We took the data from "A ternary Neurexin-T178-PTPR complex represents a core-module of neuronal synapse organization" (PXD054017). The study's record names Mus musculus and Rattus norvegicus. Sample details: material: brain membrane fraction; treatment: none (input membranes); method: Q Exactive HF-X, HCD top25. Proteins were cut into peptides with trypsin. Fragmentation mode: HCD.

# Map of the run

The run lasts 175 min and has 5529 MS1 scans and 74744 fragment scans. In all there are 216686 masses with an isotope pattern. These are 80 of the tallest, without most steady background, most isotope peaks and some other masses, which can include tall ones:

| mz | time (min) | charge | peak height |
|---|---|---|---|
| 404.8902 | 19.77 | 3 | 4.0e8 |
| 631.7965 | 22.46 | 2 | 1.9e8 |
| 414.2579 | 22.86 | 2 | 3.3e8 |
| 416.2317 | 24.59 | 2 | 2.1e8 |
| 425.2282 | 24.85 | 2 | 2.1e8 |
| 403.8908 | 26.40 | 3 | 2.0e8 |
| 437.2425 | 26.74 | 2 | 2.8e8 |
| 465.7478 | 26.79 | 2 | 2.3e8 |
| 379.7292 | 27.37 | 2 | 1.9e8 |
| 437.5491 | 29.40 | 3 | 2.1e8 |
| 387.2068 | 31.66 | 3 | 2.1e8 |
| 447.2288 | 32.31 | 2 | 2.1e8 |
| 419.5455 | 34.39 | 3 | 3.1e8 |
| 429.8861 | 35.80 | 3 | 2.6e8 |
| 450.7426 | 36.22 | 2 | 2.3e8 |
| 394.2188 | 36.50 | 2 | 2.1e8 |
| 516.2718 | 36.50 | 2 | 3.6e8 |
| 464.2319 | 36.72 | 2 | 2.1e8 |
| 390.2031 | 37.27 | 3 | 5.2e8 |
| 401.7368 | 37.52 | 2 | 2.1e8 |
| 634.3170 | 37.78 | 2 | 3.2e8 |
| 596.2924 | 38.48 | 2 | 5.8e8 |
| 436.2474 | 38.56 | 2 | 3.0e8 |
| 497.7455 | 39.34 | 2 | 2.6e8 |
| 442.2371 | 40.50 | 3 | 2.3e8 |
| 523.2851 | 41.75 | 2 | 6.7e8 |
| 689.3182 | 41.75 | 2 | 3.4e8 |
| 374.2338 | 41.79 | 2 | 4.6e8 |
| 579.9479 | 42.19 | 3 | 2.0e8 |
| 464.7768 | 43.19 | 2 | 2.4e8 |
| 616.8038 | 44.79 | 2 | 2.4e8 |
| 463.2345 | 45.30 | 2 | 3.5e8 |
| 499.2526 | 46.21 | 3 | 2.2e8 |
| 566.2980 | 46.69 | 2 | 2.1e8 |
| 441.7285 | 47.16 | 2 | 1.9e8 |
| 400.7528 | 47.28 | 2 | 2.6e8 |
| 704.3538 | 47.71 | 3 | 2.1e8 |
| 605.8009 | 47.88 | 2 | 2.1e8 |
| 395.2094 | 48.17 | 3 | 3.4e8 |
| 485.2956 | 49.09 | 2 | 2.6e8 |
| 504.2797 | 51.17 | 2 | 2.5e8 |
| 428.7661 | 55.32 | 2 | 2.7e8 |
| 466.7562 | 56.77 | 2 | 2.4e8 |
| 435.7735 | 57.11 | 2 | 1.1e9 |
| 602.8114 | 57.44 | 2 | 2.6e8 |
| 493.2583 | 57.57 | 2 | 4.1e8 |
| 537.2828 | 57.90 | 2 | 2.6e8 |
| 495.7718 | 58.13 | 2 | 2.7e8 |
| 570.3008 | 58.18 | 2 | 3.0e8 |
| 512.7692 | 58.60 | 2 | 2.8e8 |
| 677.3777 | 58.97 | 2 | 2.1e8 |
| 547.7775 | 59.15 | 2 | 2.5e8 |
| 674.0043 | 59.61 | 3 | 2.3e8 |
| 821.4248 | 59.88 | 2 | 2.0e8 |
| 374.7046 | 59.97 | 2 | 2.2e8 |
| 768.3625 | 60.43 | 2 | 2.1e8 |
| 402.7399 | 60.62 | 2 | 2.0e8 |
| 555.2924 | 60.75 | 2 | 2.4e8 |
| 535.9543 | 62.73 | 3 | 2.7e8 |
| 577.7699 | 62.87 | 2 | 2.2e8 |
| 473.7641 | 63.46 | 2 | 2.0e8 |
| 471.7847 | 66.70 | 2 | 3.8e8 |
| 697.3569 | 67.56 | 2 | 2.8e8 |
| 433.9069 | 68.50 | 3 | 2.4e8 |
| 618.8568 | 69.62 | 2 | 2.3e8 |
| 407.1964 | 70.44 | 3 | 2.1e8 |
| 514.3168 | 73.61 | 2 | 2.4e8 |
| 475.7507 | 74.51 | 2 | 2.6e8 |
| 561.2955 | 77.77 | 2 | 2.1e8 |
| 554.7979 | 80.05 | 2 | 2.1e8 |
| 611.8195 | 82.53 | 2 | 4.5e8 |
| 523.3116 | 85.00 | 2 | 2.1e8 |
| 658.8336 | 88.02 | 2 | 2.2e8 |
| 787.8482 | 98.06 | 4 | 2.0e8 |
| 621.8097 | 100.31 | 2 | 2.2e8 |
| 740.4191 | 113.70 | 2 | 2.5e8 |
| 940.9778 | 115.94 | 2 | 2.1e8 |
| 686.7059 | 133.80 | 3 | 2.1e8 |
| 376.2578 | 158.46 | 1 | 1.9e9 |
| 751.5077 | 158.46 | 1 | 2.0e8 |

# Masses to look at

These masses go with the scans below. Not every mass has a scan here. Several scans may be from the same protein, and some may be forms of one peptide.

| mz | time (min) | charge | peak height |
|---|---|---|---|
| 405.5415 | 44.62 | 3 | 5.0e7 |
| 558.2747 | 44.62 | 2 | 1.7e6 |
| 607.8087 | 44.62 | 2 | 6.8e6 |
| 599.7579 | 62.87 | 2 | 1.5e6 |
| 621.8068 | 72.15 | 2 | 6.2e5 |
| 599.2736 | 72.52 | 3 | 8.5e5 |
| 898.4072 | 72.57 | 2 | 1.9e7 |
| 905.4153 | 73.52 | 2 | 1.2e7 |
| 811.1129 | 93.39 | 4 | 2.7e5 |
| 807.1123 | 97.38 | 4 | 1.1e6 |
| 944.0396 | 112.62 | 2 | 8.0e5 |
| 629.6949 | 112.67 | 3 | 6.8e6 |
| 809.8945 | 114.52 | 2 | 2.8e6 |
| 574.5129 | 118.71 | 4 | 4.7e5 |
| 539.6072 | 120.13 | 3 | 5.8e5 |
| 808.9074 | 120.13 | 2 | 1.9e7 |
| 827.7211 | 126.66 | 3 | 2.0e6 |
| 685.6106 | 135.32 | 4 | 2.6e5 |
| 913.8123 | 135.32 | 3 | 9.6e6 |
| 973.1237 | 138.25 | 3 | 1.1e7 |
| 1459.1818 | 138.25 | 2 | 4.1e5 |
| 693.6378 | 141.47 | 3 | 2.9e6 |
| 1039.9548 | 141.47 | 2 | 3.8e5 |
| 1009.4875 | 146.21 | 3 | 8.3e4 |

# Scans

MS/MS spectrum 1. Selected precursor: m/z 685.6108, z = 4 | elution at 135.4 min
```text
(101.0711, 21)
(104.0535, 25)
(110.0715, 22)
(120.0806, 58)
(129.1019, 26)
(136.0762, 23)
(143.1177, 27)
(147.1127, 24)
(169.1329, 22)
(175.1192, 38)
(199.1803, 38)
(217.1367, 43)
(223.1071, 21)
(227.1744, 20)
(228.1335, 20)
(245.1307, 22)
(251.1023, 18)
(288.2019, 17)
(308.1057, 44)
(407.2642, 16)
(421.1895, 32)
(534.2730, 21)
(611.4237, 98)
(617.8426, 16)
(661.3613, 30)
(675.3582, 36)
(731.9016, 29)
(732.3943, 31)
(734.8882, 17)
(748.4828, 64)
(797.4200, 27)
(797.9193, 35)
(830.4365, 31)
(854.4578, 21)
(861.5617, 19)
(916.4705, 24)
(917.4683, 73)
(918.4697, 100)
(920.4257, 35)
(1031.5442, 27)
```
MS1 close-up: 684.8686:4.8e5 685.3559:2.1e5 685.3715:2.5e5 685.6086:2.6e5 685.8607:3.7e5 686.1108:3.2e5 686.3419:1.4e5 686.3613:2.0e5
Peak assignments:
y1+ +R 175.1192
y2+ +I 288.2019
y5+ +PLL 611.4237
y6+ +H 748.4828
y7+ +I 861.5617
y10++ +EDE 617.8426
y11++ +D 675.3582
y12++ +L 731.9016
y13++ +M 797.4200
y17++ 1031.5442
b2+ +FC(+57.02) 308.1057
b3+ +I 421.1895
b4+ +I 534.2730
b8+ 920.4257
internal-II-CO 199.1803
internal-LM-CO 217.1367
internal-II 227.1744
internal-LM 245.1307
imm. Q 101.0711
imm. M 104.0535
imm. H 110.0715
imm. F 120.0806
y12++ 13C 732.3943
y13++ 13C 797.9193
Proposed peptide: FC(+57.02)IISGNQLLMLDEDEIHPLLIR, probability 0.99
From: Ras/Rap GTPase-activating protein SynGAP (Syngap1, F6SEU4)

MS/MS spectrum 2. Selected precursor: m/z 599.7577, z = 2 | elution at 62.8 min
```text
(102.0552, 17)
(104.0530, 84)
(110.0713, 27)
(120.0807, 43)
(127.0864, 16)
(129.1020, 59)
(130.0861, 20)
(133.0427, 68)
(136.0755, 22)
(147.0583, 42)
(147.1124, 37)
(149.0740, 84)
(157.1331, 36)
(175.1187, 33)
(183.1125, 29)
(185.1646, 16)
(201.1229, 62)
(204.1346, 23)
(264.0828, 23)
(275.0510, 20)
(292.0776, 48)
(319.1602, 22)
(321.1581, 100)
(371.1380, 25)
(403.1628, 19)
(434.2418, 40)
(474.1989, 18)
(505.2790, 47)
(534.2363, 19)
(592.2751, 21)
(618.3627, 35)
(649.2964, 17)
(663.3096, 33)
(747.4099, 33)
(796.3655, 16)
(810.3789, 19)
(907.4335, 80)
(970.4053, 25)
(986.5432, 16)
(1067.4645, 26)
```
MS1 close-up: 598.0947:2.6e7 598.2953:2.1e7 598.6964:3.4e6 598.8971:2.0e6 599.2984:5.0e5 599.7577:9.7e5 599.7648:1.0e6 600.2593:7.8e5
Peak assignments:
y1+ +K 147.1124
y2+ +C(+71.04) 321.1581
y3+ +L 434.2418
y4+ +A 505.2790
y5+ +L 618.3627
y6+ +E 747.4099
y7+ +C(+57.02) 907.4335
y8+ +C(+57.02) 1067.4645
y8++ 534.2363
b2+ +MC(+57.02) 292.0776
y1-H2O+ 129.1020
y1-NH3+ 130.0861
a2+ 264.0828
internal-C(+57.02)EL 403.1628
internal-C(+57.02)ELA 474.1989
imm. E 102.0552
imm. M 104.0530
imm. C(cam) 133.0427
Proposed peptide: MC(+57.02)C(+57.02)ELALC(+71.04)K, probability 0.90
From: Ras/Rap GTPase-activating protein SynGAP (Syngap1, F6SEU4)

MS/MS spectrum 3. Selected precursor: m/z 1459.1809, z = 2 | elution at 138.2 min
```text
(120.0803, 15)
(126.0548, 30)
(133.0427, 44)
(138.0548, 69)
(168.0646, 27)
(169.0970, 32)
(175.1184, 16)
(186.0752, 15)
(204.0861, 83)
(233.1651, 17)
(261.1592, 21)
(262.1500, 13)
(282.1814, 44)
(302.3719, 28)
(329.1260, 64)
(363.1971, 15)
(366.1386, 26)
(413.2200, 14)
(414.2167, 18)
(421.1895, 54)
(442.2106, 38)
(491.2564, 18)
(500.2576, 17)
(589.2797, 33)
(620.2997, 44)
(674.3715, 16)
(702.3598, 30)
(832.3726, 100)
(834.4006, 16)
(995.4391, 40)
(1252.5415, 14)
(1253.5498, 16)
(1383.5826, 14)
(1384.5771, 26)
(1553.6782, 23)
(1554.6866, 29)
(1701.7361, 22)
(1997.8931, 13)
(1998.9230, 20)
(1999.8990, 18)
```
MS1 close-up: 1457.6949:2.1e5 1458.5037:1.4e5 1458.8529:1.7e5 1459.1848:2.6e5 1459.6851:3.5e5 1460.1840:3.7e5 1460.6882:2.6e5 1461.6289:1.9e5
Peak assignments:
y1+ +R 175.1184
y2+ +S 262.1500
y3+ +T 363.1971
y4+ +Q 491.2564
y5+ +E 620.2997
y7+ +PD 832.3726
y8+ +Y 995.4391
y10+ +QE 1252.5415
y11+ +M 1383.5826
y13+ +GL 1553.6782
b2+ +FL 261.1592
b3+ +C(+57.02) 421.1895
b5+ +PA 589.2797
b6+ +I 702.3598
a2+ 233.1651
a6+ 674.3715
internal-PA 169.0970
internal-PAI 282.1814
internal-C(+57.02)PA 329.1260
internal-PAIM 413.2200
internal-LC(+57.02)PA 442.2106
internal-PAIMS 500.2576
imm. F 120.0803
imm. C(cam) 133.0427
y10+ 13C 1253.5498
y13+ 13C 1554.6866
Proposed peptide: FLC(+57.02)PAIMSPSLFGLMQEYPDEQTSR, probability 0.99
From: Ras/Rap GTPase-activating protein SynGAP (Syngap1, F6SEU4)

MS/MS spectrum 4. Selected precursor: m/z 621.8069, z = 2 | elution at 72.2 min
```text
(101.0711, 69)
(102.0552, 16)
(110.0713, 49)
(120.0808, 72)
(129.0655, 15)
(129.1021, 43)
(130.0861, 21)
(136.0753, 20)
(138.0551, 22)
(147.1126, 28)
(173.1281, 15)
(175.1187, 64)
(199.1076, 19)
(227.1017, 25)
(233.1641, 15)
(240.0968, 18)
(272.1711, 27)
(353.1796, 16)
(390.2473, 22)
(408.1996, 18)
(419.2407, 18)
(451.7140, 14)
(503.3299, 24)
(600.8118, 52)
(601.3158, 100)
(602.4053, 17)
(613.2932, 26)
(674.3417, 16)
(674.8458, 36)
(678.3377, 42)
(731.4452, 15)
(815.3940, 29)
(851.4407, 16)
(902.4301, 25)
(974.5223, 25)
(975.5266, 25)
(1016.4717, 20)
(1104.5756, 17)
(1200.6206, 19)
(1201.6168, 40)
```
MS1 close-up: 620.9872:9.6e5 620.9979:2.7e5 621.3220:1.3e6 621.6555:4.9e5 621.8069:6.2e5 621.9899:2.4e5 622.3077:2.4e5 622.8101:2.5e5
Peak assignments:
y1+ +R 175.1187
y2+ +P 272.1711
y3+ +F 419.2407
y5+ +C(+57.02)V 678.3377
y6+ +H 815.3940
y6++ 408.1996
y7+ +S 902.4301
y7++ 451.7140
y8+ +N 1016.4717
prec-NH3++ 613.2932
imm. H 110.0713
imm. F 120.0808
Proposed peptide: (+27.99)-VVNSHC(+57.02)VFPR, probability 0.90
From: Ras/Rap GTPase-activating protein SynGAP (Syngap1, F6SEU4)

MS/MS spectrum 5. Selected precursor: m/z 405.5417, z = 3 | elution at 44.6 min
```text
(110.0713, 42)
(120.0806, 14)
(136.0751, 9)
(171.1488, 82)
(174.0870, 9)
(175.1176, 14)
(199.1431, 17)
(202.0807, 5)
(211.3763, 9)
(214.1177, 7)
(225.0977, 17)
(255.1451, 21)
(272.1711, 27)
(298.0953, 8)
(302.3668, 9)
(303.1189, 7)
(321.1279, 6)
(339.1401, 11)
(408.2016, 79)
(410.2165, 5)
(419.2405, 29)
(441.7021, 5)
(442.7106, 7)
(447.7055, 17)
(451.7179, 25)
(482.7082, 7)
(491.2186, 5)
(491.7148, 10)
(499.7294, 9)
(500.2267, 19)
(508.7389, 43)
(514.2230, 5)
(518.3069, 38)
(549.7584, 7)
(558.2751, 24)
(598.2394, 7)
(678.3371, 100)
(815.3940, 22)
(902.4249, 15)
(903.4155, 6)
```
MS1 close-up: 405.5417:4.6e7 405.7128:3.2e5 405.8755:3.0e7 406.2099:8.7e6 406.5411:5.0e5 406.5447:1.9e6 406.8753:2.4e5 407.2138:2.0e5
Relative to scan 4, the neutral mass is about 28.00 Da lighter. Recurring here: scan 4's y1+, y2+, y3+, y5+, y6+, y6++, y7+ and y7++.
Peak assignments:
y1+ +R 175.1176
y2+ +P 272.1711
y3+ +F 419.2405
y4+ +V 518.3069
y5+ +C(+57.02) 678.3371
y6+ +H 815.3940
y6++ 408.2016
y7+ +S 902.4249
y7++ 451.7179
y8++ +N 508.7389
y9++ +V 558.2751
b2+ +VV 199.1431
y2-NH3+ 255.1451
y7-H2O++ 442.7106
y8-H2O++ 499.7294
y8-NH3++ 500.2267
y9-NH3++ 549.7584
a2+ 171.1488
internal-NS-CO 174.0870
internal-NS 202.0807
internal-VN 214.1177
internal-SH 225.0977
internal-HC(+57.02) 298.0953
internal-NSH-H2O 321.1279
internal-NSH 339.1401
imm. H 110.0713
imm. F 120.0806
y7+ 13C 903.4155
Proposed peptide: VVNSHC(+57.02)VFPR, probability 0.99
From: Ras/Rap GTPase-activating protein SynGAP (Syngap1, F6SEU4)

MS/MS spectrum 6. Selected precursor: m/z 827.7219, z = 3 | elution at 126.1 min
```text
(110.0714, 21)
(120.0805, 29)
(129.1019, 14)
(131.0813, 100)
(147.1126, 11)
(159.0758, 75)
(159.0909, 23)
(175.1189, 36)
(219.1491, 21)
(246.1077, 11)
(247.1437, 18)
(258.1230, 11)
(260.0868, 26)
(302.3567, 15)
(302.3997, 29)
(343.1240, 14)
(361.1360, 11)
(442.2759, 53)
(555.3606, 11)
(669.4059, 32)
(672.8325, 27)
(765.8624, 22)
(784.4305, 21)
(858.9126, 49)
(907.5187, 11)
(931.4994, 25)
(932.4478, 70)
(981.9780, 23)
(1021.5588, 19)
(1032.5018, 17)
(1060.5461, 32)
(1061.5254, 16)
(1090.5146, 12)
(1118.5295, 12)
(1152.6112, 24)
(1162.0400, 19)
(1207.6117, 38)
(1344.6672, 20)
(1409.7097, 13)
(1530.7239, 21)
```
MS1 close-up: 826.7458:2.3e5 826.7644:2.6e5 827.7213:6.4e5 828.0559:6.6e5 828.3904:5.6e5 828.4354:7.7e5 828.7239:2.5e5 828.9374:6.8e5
Peak assignments:
y1+ +R 175.1189
y4+ +PAV 442.2759
y5+ +L 555.3606
y6+ +N 669.4059
y7+ +N(+0.98) 784.4305
y8+ +F 931.4994
y9+ +E 1060.5461
y10+ +F 1207.6117
y11+ +H 1344.6672
y11++ 672.8325
y13+ +GE 1530.7239
y13++ 765.8624
y14++ +W 858.9126
y15++ +F 932.4478
y16++ +V 981.9780
y17++ +T 1032.5018
y19++ +GD 1118.5295
y20++ +S 1162.0400
b2+ +SA 159.0758
b3+ +S 246.1077
a2+ 131.0813
internal-VF-CO 219.1491
internal-VF 247.1437
internal-SGD 260.0868
internal-SGDT 361.1360
imm. H 110.0714
imm. F 120.0805
imm. W 159.0909
Proposed peptide: SASGDTVFWGEHFEFN(+0.98)NLPAVR, probability 0.95
From: Ras/Rap GTPase-activating protein SynGAP (Syngap1, F6SEU4)

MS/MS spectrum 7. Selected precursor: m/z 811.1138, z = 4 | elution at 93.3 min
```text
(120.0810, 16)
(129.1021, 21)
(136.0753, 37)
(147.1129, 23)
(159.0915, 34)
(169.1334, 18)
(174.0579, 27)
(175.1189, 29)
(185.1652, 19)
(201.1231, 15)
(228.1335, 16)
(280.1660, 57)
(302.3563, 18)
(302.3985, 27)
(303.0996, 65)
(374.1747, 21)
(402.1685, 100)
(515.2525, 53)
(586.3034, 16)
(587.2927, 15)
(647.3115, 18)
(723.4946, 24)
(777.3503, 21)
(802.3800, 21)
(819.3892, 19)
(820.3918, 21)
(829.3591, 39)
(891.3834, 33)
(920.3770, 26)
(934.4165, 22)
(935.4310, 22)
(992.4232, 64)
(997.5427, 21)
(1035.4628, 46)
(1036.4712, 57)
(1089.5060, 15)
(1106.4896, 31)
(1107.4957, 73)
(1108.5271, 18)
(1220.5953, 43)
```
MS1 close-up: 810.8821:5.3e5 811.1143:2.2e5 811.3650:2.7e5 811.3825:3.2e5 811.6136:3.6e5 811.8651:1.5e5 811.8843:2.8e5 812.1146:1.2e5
Peak assignments:
y1+ +K 147.1129
y11+ 777.3503
y13+ +GG 891.3834
y15+ +GS 1035.4628
y25++ 920.3770
b6+ 829.3591
b7+ +Y 992.4232
y1-H2O+ 129.1021
b14-H2O++ 820.3918
imm. F 120.0810
imm. Y 136.0753
imm. W 159.0915
y15+ 13C 1036.4712
Proposed peptide: HFTEQWYPVTLPTGSGGSGGM(+15.99)GSGGGGGSGGGSGGK, probability 0.60; else other, probability 0.40
From: Ras/Rap GTPase-activating protein SynGAP (Syngap1, F6SEU4), if the peptide is right

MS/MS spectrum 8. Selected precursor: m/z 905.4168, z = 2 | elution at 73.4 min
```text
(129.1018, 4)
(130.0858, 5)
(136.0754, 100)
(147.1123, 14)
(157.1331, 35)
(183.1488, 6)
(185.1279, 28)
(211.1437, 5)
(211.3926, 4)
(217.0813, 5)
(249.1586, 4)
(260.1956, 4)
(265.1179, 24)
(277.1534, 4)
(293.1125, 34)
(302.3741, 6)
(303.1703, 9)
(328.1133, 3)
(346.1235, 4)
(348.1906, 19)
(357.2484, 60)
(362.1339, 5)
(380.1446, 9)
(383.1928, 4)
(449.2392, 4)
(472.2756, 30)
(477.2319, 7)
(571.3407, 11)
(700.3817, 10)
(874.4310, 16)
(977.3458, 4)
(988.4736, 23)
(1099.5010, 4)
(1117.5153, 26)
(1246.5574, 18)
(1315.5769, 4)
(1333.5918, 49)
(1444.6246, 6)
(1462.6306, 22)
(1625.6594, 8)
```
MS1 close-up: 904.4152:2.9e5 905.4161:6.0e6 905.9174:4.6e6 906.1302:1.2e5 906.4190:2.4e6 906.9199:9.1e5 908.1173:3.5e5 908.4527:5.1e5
Peak assignments:
y1+ +K 147.1123
y2+ +I 260.1956
y3+ +P 357.2484
y4+ +D 472.2756
y5+ +V 571.3407
y6+ +E 700.3817
y7+ +C(+71.04) 874.4310
y8+ +N 988.4736
y9+ +E 1117.5153
y10+ +E 1246.5574
y11+ +S 1333.5918
y12+ +E 1462.6306
b2+ +AL 185.1279
b3+ +Y 348.1906
b4+ +E 477.2319
y1-H2O+ 129.1018
y1-NH3+ 130.0858
y9-H2O+ 1099.5010
y11-H2O+ 1315.5769
y12-H2O+ 1444.6246
a2+ 157.1331
a4+ 449.2392
internal-PI-CO 183.1488
internal-PI 211.1437
internal-ES 217.0813
internal-LY-CO 249.1586
internal-YE-CO 265.1179
internal-LY 277.1534
internal-YE 293.1125
internal-ESE-H2O 328.1133
internal-ESE 346.1235
internal-YES-H2O 362.1339
internal-YES 380.1446
imm. Y 136.0754
Proposed peptide: ALYESEENC(+71.04)EVDPIK, probability 0.90
From: Ras/Rap GTPase-activating protein SynGAP (Syngap1, F6SEU4)

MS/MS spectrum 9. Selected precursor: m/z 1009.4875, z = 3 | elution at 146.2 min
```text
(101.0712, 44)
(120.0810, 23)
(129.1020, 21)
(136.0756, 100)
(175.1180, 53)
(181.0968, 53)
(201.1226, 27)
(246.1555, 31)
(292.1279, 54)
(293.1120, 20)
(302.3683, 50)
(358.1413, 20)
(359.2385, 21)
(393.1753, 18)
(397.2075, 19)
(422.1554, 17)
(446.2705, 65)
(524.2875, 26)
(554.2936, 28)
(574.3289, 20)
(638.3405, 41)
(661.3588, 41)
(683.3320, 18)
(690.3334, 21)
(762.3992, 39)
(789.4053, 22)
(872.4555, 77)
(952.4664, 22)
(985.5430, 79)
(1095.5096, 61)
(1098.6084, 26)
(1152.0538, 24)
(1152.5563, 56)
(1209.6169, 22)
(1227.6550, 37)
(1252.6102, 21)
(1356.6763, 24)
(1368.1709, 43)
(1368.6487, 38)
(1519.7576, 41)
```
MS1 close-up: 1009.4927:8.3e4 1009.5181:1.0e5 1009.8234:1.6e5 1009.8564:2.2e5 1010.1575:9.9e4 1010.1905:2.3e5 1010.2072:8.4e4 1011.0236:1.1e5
Peak assignments:
y1+ +R 175.1180
y5+ 690.3334
y6+ +V 789.4053
y7+ +Y 952.4664
y9+ +AE 1152.5563
y17++ 1095.5096
y18++ +L 1152.0538
y22++ 1368.1709
b2+ +YQ 292.1279
b3+ +T 393.1753
internal-PME 358.1413
imm. Q 101.0712
imm. F 120.0810
imm. Y 136.0756
Proposed peptide: YQTMSILPMELYKEFAEYVTNHYR, probability 0.90
From: Ras/Rap GTPase-activating protein SynGAP (Syngap1, F6SEU4)

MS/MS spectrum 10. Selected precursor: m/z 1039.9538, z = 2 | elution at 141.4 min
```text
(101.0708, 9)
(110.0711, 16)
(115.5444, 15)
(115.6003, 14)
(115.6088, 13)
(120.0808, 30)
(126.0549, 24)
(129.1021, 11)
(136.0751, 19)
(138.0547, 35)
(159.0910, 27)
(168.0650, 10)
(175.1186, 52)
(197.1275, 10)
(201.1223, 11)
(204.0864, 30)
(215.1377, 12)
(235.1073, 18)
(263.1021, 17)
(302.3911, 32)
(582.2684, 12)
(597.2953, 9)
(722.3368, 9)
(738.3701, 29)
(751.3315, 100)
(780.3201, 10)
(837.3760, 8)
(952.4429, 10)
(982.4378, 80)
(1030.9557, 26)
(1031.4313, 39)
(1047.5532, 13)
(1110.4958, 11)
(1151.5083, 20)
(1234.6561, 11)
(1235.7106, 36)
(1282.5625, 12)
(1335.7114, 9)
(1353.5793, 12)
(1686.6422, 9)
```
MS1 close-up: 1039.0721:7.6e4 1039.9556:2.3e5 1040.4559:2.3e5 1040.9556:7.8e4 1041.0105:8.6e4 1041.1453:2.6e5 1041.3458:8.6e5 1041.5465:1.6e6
Peak assignments:
y1+ +R 175.1186
y4+ +FME 582.2684
y5+ +R 738.3701
y12++ 751.3315
y16++ 982.4378
b2+ +DF 263.1021
b7+ 780.3201
y9-NH3+ 1151.5083
y10-NH3+ 1282.5625
y11-NH3+ 1353.5793
a2+ 235.1073
prec-NH3++ 1031.4313
internal-LS 201.1223
imm. F 120.0808
Proposed peptide: DFLSDMAMSEVDRFMER, probability 0.99
From: Ras/Rap GTPase-activating protein SynGAP (Syngap1, F6SEU4)

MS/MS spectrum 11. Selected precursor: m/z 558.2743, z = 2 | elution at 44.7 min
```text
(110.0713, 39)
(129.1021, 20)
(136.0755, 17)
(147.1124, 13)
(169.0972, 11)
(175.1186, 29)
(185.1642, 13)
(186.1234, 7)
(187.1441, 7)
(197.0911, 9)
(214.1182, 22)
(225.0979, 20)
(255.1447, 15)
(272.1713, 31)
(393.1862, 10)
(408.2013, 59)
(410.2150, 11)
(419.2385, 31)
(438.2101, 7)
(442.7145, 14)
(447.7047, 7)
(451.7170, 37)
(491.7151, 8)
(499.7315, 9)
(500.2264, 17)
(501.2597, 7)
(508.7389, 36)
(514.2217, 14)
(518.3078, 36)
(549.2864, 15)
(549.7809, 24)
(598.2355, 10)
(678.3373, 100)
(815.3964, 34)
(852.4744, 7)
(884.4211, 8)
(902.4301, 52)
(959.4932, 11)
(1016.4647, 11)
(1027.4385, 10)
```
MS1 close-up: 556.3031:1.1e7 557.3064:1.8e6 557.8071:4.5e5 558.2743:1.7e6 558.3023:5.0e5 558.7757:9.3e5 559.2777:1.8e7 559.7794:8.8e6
Relative to scan 5, the neutral mass is about 99.07 Da lighter. The two peak together, so the shorter may have broken off the longer in the ion source. Recurring here: scan 5's y3+, y4+, y5+, y6+, y6++, y7+, y7++ and y8++.
Peak assignments:
y1+ +R 175.1186
y2+ +P 272.1713
y3+ +F 419.2385
y4+ +V 518.3078
y5+ +C(+57.02) 678.3373
y6+ +H 815.3964
y6++ 408.2013
y7+ +S 902.4301
y7++ 451.7170
y8+ +N 1016.4647
y8++ 508.7389
b2+ +VN 214.1182
b4+ +SH 438.2101
b5+ +C(+57.02) 598.2355
y2-NH3+ 255.1447
y7-H2O+ 884.4211
y7-H2O++ 442.7145
y8-H2O++ 499.7315
y8-NH3++ 500.2264
b2-NH3+ 197.0911
a2+ 186.1234
a4+ 410.2150
internal-SH 225.0979
imm. H 110.0713
Proposed peptide: VNSHC(+57.02)VFPR, probability 0.99
From: Ras/Rap GTPase-activating protein SynGAP (Syngap1, F6SEU4)

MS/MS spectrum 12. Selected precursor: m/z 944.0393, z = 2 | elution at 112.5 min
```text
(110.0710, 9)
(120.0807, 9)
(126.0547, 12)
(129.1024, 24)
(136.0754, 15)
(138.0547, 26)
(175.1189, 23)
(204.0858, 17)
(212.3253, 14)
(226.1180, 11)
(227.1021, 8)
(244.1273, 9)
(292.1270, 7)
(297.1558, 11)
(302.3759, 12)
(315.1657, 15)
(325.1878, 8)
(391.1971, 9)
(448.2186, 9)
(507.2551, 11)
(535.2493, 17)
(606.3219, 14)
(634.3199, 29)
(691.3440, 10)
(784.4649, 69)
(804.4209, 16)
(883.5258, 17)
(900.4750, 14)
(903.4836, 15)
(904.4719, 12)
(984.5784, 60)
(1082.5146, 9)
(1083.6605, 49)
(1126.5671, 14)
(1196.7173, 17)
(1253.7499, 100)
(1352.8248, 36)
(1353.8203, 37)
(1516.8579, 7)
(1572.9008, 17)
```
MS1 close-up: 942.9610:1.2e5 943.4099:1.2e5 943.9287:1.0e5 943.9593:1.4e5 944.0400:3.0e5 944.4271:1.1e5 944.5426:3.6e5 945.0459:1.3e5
Peak assignments:
y1+ +R 175.1189
y8+ 784.4649
y9+ +V 883.5258
y10+ +T 984.5784
y11+ +V 1083.6605
y12+ +L 1196.7173
y13+ +G 1253.7499
y14+ +V 1352.8248
y16+ +GY 1572.9008
b2+ +DK 244.1273
b3+ +A 315.1657
b5+ +GY 535.2493
b6+ +V 634.3199
b7+ +G 691.3440
b8+ +L 804.4209
b9+ +V 903.4836
b2-H2O+ 226.1180
b2-NH3+ 227.1021
b3-H2O+ 297.1558
a5+ 507.2551
a6+ 606.3219
internal-AGY 292.1270
internal-AGYV 391.1971
imm. Y 136.0754
b9+ 13C 904.4719
y14+ 13C 1353.8203
Proposed peptide: DKAGYVGLVTVPVATLAGR, probability 0.99
From: Ras/Rap GTPase-activating protein SynGAP (Syngap1, F6SEU4)

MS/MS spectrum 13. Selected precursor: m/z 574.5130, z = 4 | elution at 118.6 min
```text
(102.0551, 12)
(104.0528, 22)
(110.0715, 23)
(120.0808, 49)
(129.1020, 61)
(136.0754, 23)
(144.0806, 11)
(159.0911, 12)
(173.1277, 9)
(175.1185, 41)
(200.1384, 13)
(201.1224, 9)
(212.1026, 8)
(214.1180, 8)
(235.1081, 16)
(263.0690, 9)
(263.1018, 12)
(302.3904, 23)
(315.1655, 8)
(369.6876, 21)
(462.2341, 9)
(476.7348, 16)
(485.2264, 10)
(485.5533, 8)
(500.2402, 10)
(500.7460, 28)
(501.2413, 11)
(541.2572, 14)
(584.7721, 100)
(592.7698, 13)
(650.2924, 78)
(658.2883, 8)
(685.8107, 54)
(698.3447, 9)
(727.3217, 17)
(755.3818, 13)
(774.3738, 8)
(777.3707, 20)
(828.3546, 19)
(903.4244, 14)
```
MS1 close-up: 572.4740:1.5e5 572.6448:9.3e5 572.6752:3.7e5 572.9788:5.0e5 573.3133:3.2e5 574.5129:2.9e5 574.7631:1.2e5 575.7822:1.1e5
Peak assignments:
y1+ +R 175.1185
y5++ 369.6876
y7++ +VD 476.7348
y8++ +E 541.2572
y9++ +S 584.7721
y10++ +M 650.2924
y11++ +A 685.8107
b2+ +AK 200.1384
b3+ +D 315.1655
b4+ +F 462.2341
b7+ +LSD 777.3707
internal-LS-CO 173.1277
internal-LS 201.1224
internal-DF-CO 235.1081
internal-DM(+15.99) 263.0690
internal-DF 263.1018
internal-EVDR 500.2402
imm. E 102.0551
imm. M 104.0528
imm. F 120.0808
internal-EVDR 13C 501.2413
Proposed peptide: AKDFLSDM(+15.99)AMSEVDRFMER selected as M+1, probability 0.98
From: Ras/Rap GTPase-activating protein SynGAP (Syngap1, F6SEU4)

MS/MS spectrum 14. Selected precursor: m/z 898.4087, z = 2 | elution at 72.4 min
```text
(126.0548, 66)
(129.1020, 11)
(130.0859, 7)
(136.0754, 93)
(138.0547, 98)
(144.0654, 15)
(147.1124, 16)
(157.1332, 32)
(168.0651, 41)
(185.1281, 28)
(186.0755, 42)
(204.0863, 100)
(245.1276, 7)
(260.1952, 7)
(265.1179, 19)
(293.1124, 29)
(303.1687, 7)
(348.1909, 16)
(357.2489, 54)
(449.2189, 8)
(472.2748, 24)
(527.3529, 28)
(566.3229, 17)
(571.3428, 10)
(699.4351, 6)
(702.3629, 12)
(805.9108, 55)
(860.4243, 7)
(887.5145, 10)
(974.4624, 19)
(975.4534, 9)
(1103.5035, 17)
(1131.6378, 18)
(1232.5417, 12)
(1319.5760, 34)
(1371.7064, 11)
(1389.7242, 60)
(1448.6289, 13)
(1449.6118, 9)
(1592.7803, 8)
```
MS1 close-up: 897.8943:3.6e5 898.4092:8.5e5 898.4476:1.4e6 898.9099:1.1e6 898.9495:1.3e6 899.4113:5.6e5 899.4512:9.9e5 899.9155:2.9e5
Against scan 8, this peptide measures about 14.02 Da lighter. Shared peaks include that scan's b2+, b3+, y1+, y2+, y3+, y4+ and y5+. Moved by the same mass: that scan's y7+ to 860.4243, y8+ to 974.4624, y9+ to 1103.5035, y10+ to 1232.5417, y11+ to 1319.5760.
Peak assignments:
y1+ +K 147.1124
y2+ +I 260.1952
y3+ +P 357.2489
y4+ +D 472.2748
y5+ +V 571.3428
y7+ +C(+57.02)E 860.4243
y8+ +N 974.4624
y9+ +E 1103.5035
y10+ +E 1232.5417
y11+ +S 1319.5760
y12+ +E 1448.6289
b2+ +AL 185.1281
b3+ +Y 348.1909
y1-H2O+ 129.1020
y1-NH3+ 130.0859
a2+ 157.1332
imm. Y 136.0754
y8+ 13C 975.4534
y12+ 13C 1449.6118
Proposed peptide: ALYESEENC(+57.02)EVDPIK, probability 0.99
From: Ras/Rap GTPase-activating protein SynGAP (Syngap1, F6SEU4)

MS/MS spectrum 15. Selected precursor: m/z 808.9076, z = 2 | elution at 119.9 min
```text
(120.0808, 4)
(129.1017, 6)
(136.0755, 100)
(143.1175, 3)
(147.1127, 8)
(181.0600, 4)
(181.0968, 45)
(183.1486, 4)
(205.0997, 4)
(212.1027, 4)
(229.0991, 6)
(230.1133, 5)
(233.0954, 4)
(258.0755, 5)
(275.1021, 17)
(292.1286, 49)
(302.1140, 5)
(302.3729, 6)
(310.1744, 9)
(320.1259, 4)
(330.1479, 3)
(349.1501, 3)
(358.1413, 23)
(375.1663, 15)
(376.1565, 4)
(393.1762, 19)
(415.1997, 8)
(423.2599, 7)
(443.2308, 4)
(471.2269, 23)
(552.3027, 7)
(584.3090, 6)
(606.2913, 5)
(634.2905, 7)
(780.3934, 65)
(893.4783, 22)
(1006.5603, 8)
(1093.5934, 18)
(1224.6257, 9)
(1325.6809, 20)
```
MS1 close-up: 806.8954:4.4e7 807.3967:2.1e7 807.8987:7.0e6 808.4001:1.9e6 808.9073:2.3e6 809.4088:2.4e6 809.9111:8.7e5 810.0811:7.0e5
Peak assignments:
y1+ +K 147.1127
y2+ +Y 310.1744
y3+ +L 423.2599
y4+ +E 552.3027
y6+ +PM 780.3934
y7+ +L 893.4783
y8+ +I 1006.5603
y9+ +S 1093.5934
y10+ +M 1224.6257
y11+ +T 1325.6809
b2+ +YQ 292.1286
b3+ +T 393.1762
y1-H2O+ 129.1017
b2-NH3+ 275.1021
b3-H2O+ 375.1663
internal-TM-CO 205.0997
internal-QT-H2O 212.1027
internal-PM 229.0991
internal-QT 230.1133
internal-TM 233.0954
internal-TMS-H2O 302.1140
internal-TMS 320.1259
internal-PME 358.1413
internal-LPME 471.2269
internal-PMELY 634.2905
imm. Y 136.0755
Proposed peptide: YQTMSILPMELYK, probability 0.99
From: Ras/Rap GTPase-activating protein SynGAP (Syngap1, F6SEU4)

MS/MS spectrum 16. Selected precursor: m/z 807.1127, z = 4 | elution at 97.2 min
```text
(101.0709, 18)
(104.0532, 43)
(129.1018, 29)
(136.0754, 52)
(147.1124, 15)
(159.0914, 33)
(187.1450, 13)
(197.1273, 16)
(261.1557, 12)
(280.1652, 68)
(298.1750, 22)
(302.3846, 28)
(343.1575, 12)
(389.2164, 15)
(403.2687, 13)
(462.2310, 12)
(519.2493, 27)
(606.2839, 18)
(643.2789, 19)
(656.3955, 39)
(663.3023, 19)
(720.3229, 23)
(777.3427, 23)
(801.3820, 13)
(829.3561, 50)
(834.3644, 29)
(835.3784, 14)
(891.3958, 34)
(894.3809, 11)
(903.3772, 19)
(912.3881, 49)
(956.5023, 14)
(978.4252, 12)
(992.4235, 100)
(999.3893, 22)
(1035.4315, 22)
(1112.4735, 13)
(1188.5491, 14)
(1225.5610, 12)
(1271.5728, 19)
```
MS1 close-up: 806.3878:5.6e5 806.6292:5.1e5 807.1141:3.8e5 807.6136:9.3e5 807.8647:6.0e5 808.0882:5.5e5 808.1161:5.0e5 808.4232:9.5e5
Peak assignments:
y1+ +K 147.1124
y3+ +GG 261.1557
y6+ +GGS 462.2310
y7+ +G 519.2493
y8+ +S 606.2839
y9+ +G 663.3023
y10+ +G 720.3229
y11+ +G 777.3427
y12+ +G 834.3644
y13+ +G 891.3958
y14+ +S 978.4252
y15+ +G 1035.4315
y25++ 912.3881
b5+ 643.2789
b6+ +W 829.3561
b7+ +Y 992.4235
b9+ +PV 1188.5491
y1-H2O+ 129.1018
y25-H2O++ 903.3772
b10-H2O+ 1271.5728
internal-PV 197.1273
internal-PVT-H2O 280.1652
internal-PVT 298.1750
internal-PTGS 343.1575
imm. Q 101.0709
imm. M 104.0532
imm. Y 136.0754
imm. W 159.0914
y12+ 13C 835.3784
Proposed peptide: HFTEQWYPVTLPTGSGGSGGMGSGGGGGSGGGSGGK, probability 0.90
From: Ras/Rap GTPase-activating protein SynGAP (Syngap1, F6SEU4)

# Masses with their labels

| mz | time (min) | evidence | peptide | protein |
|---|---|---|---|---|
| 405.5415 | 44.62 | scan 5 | VVNSHC(+57.02)VFPR | Syngap1 |
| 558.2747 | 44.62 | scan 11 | VNSHC(+57.02)VFPR | Syngap1 |
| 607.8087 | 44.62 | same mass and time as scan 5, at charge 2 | VVNSHC(+57.02)VFPR | Syngap1 |
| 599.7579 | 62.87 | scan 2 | MC(+57.02)C(+57.02)ELALC(+71.04)K | Syngap1 |
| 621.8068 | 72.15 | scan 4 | (+27.99)-VVNSHC(+57.02)VFPR | Syngap1 |
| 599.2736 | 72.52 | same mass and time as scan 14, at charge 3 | ALYESEENC(+57.02)EVDPIK | Syngap1 |
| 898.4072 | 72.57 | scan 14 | ALYESEENC(+57.02)EVDPIK | Syngap1 |
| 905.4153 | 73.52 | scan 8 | ALYESEENC(+71.04)EVDPIK | Syngap1 |
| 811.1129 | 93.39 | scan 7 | HFTEQWYPVTLPTGSGGSGGM(+15.99)GSGGGGGSGGGSGGK (uncertain) | Syngap1, if the peptide is right |
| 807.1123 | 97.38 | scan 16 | HFTEQWYPVTLPTGSGGSGGMGSGGGGGSGGGSGGK | Syngap1 |
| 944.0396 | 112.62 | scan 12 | DKAGYVGLVTVPVATLAGR | Syngap1 |
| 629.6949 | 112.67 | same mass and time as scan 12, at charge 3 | DKAGYVGLVTVPVATLAGR | Syngap1 |
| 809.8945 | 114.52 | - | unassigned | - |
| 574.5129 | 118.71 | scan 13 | AKDFLSDM(+15.99)AMSEVDRFMER selected as M+1 | Syngap1 |
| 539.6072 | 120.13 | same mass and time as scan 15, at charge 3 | YQTMSILPMELYK | Syngap1 |
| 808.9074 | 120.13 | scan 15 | YQTMSILPMELYK | Syngap1 |
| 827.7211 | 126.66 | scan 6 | SASGDTVFWGEHFEFN(+0.98)NLPAVR | Syngap1 |
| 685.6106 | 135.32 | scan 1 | FC(+57.02)IISGNQLLMLDEDEIHPLLIR | Syngap1 |
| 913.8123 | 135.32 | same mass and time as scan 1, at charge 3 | FC(+57.02)IISGNQLLMLDEDEIHPLLIR | Syngap1 |
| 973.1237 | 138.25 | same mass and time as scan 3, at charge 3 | FLC(+57.02)PAIMSPSLFGLMQEYPDEQTSR | Syngap1 |
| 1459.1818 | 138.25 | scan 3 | FLC(+57.02)PAIMSPSLFGLMQEYPDEQTSR | Syngap1 |
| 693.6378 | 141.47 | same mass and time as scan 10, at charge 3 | DFLSDMAMSEVDRFMER | Syngap1 |
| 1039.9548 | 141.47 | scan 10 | DFLSDMAMSEVDRFMER | Syngap1 |
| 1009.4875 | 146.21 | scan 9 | YQTMSILPMELYKEFAEYVTNHYR | Syngap1 |

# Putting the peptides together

- Scans 1, 2, 3, 4, 5, 6, 8, 9, 10, 11, 12, 13, 14, 15 and 16: 13 peptides of Ras/Rap GTPase-activating protein SynGAP (Syngap1, F6SEU4). These scans cover residues 48-70, 300-321, 338-392, 406-429, 461-479, 516-530, 545-563 and 597-621 of its 1340 residues. Scan 7 may belong here too.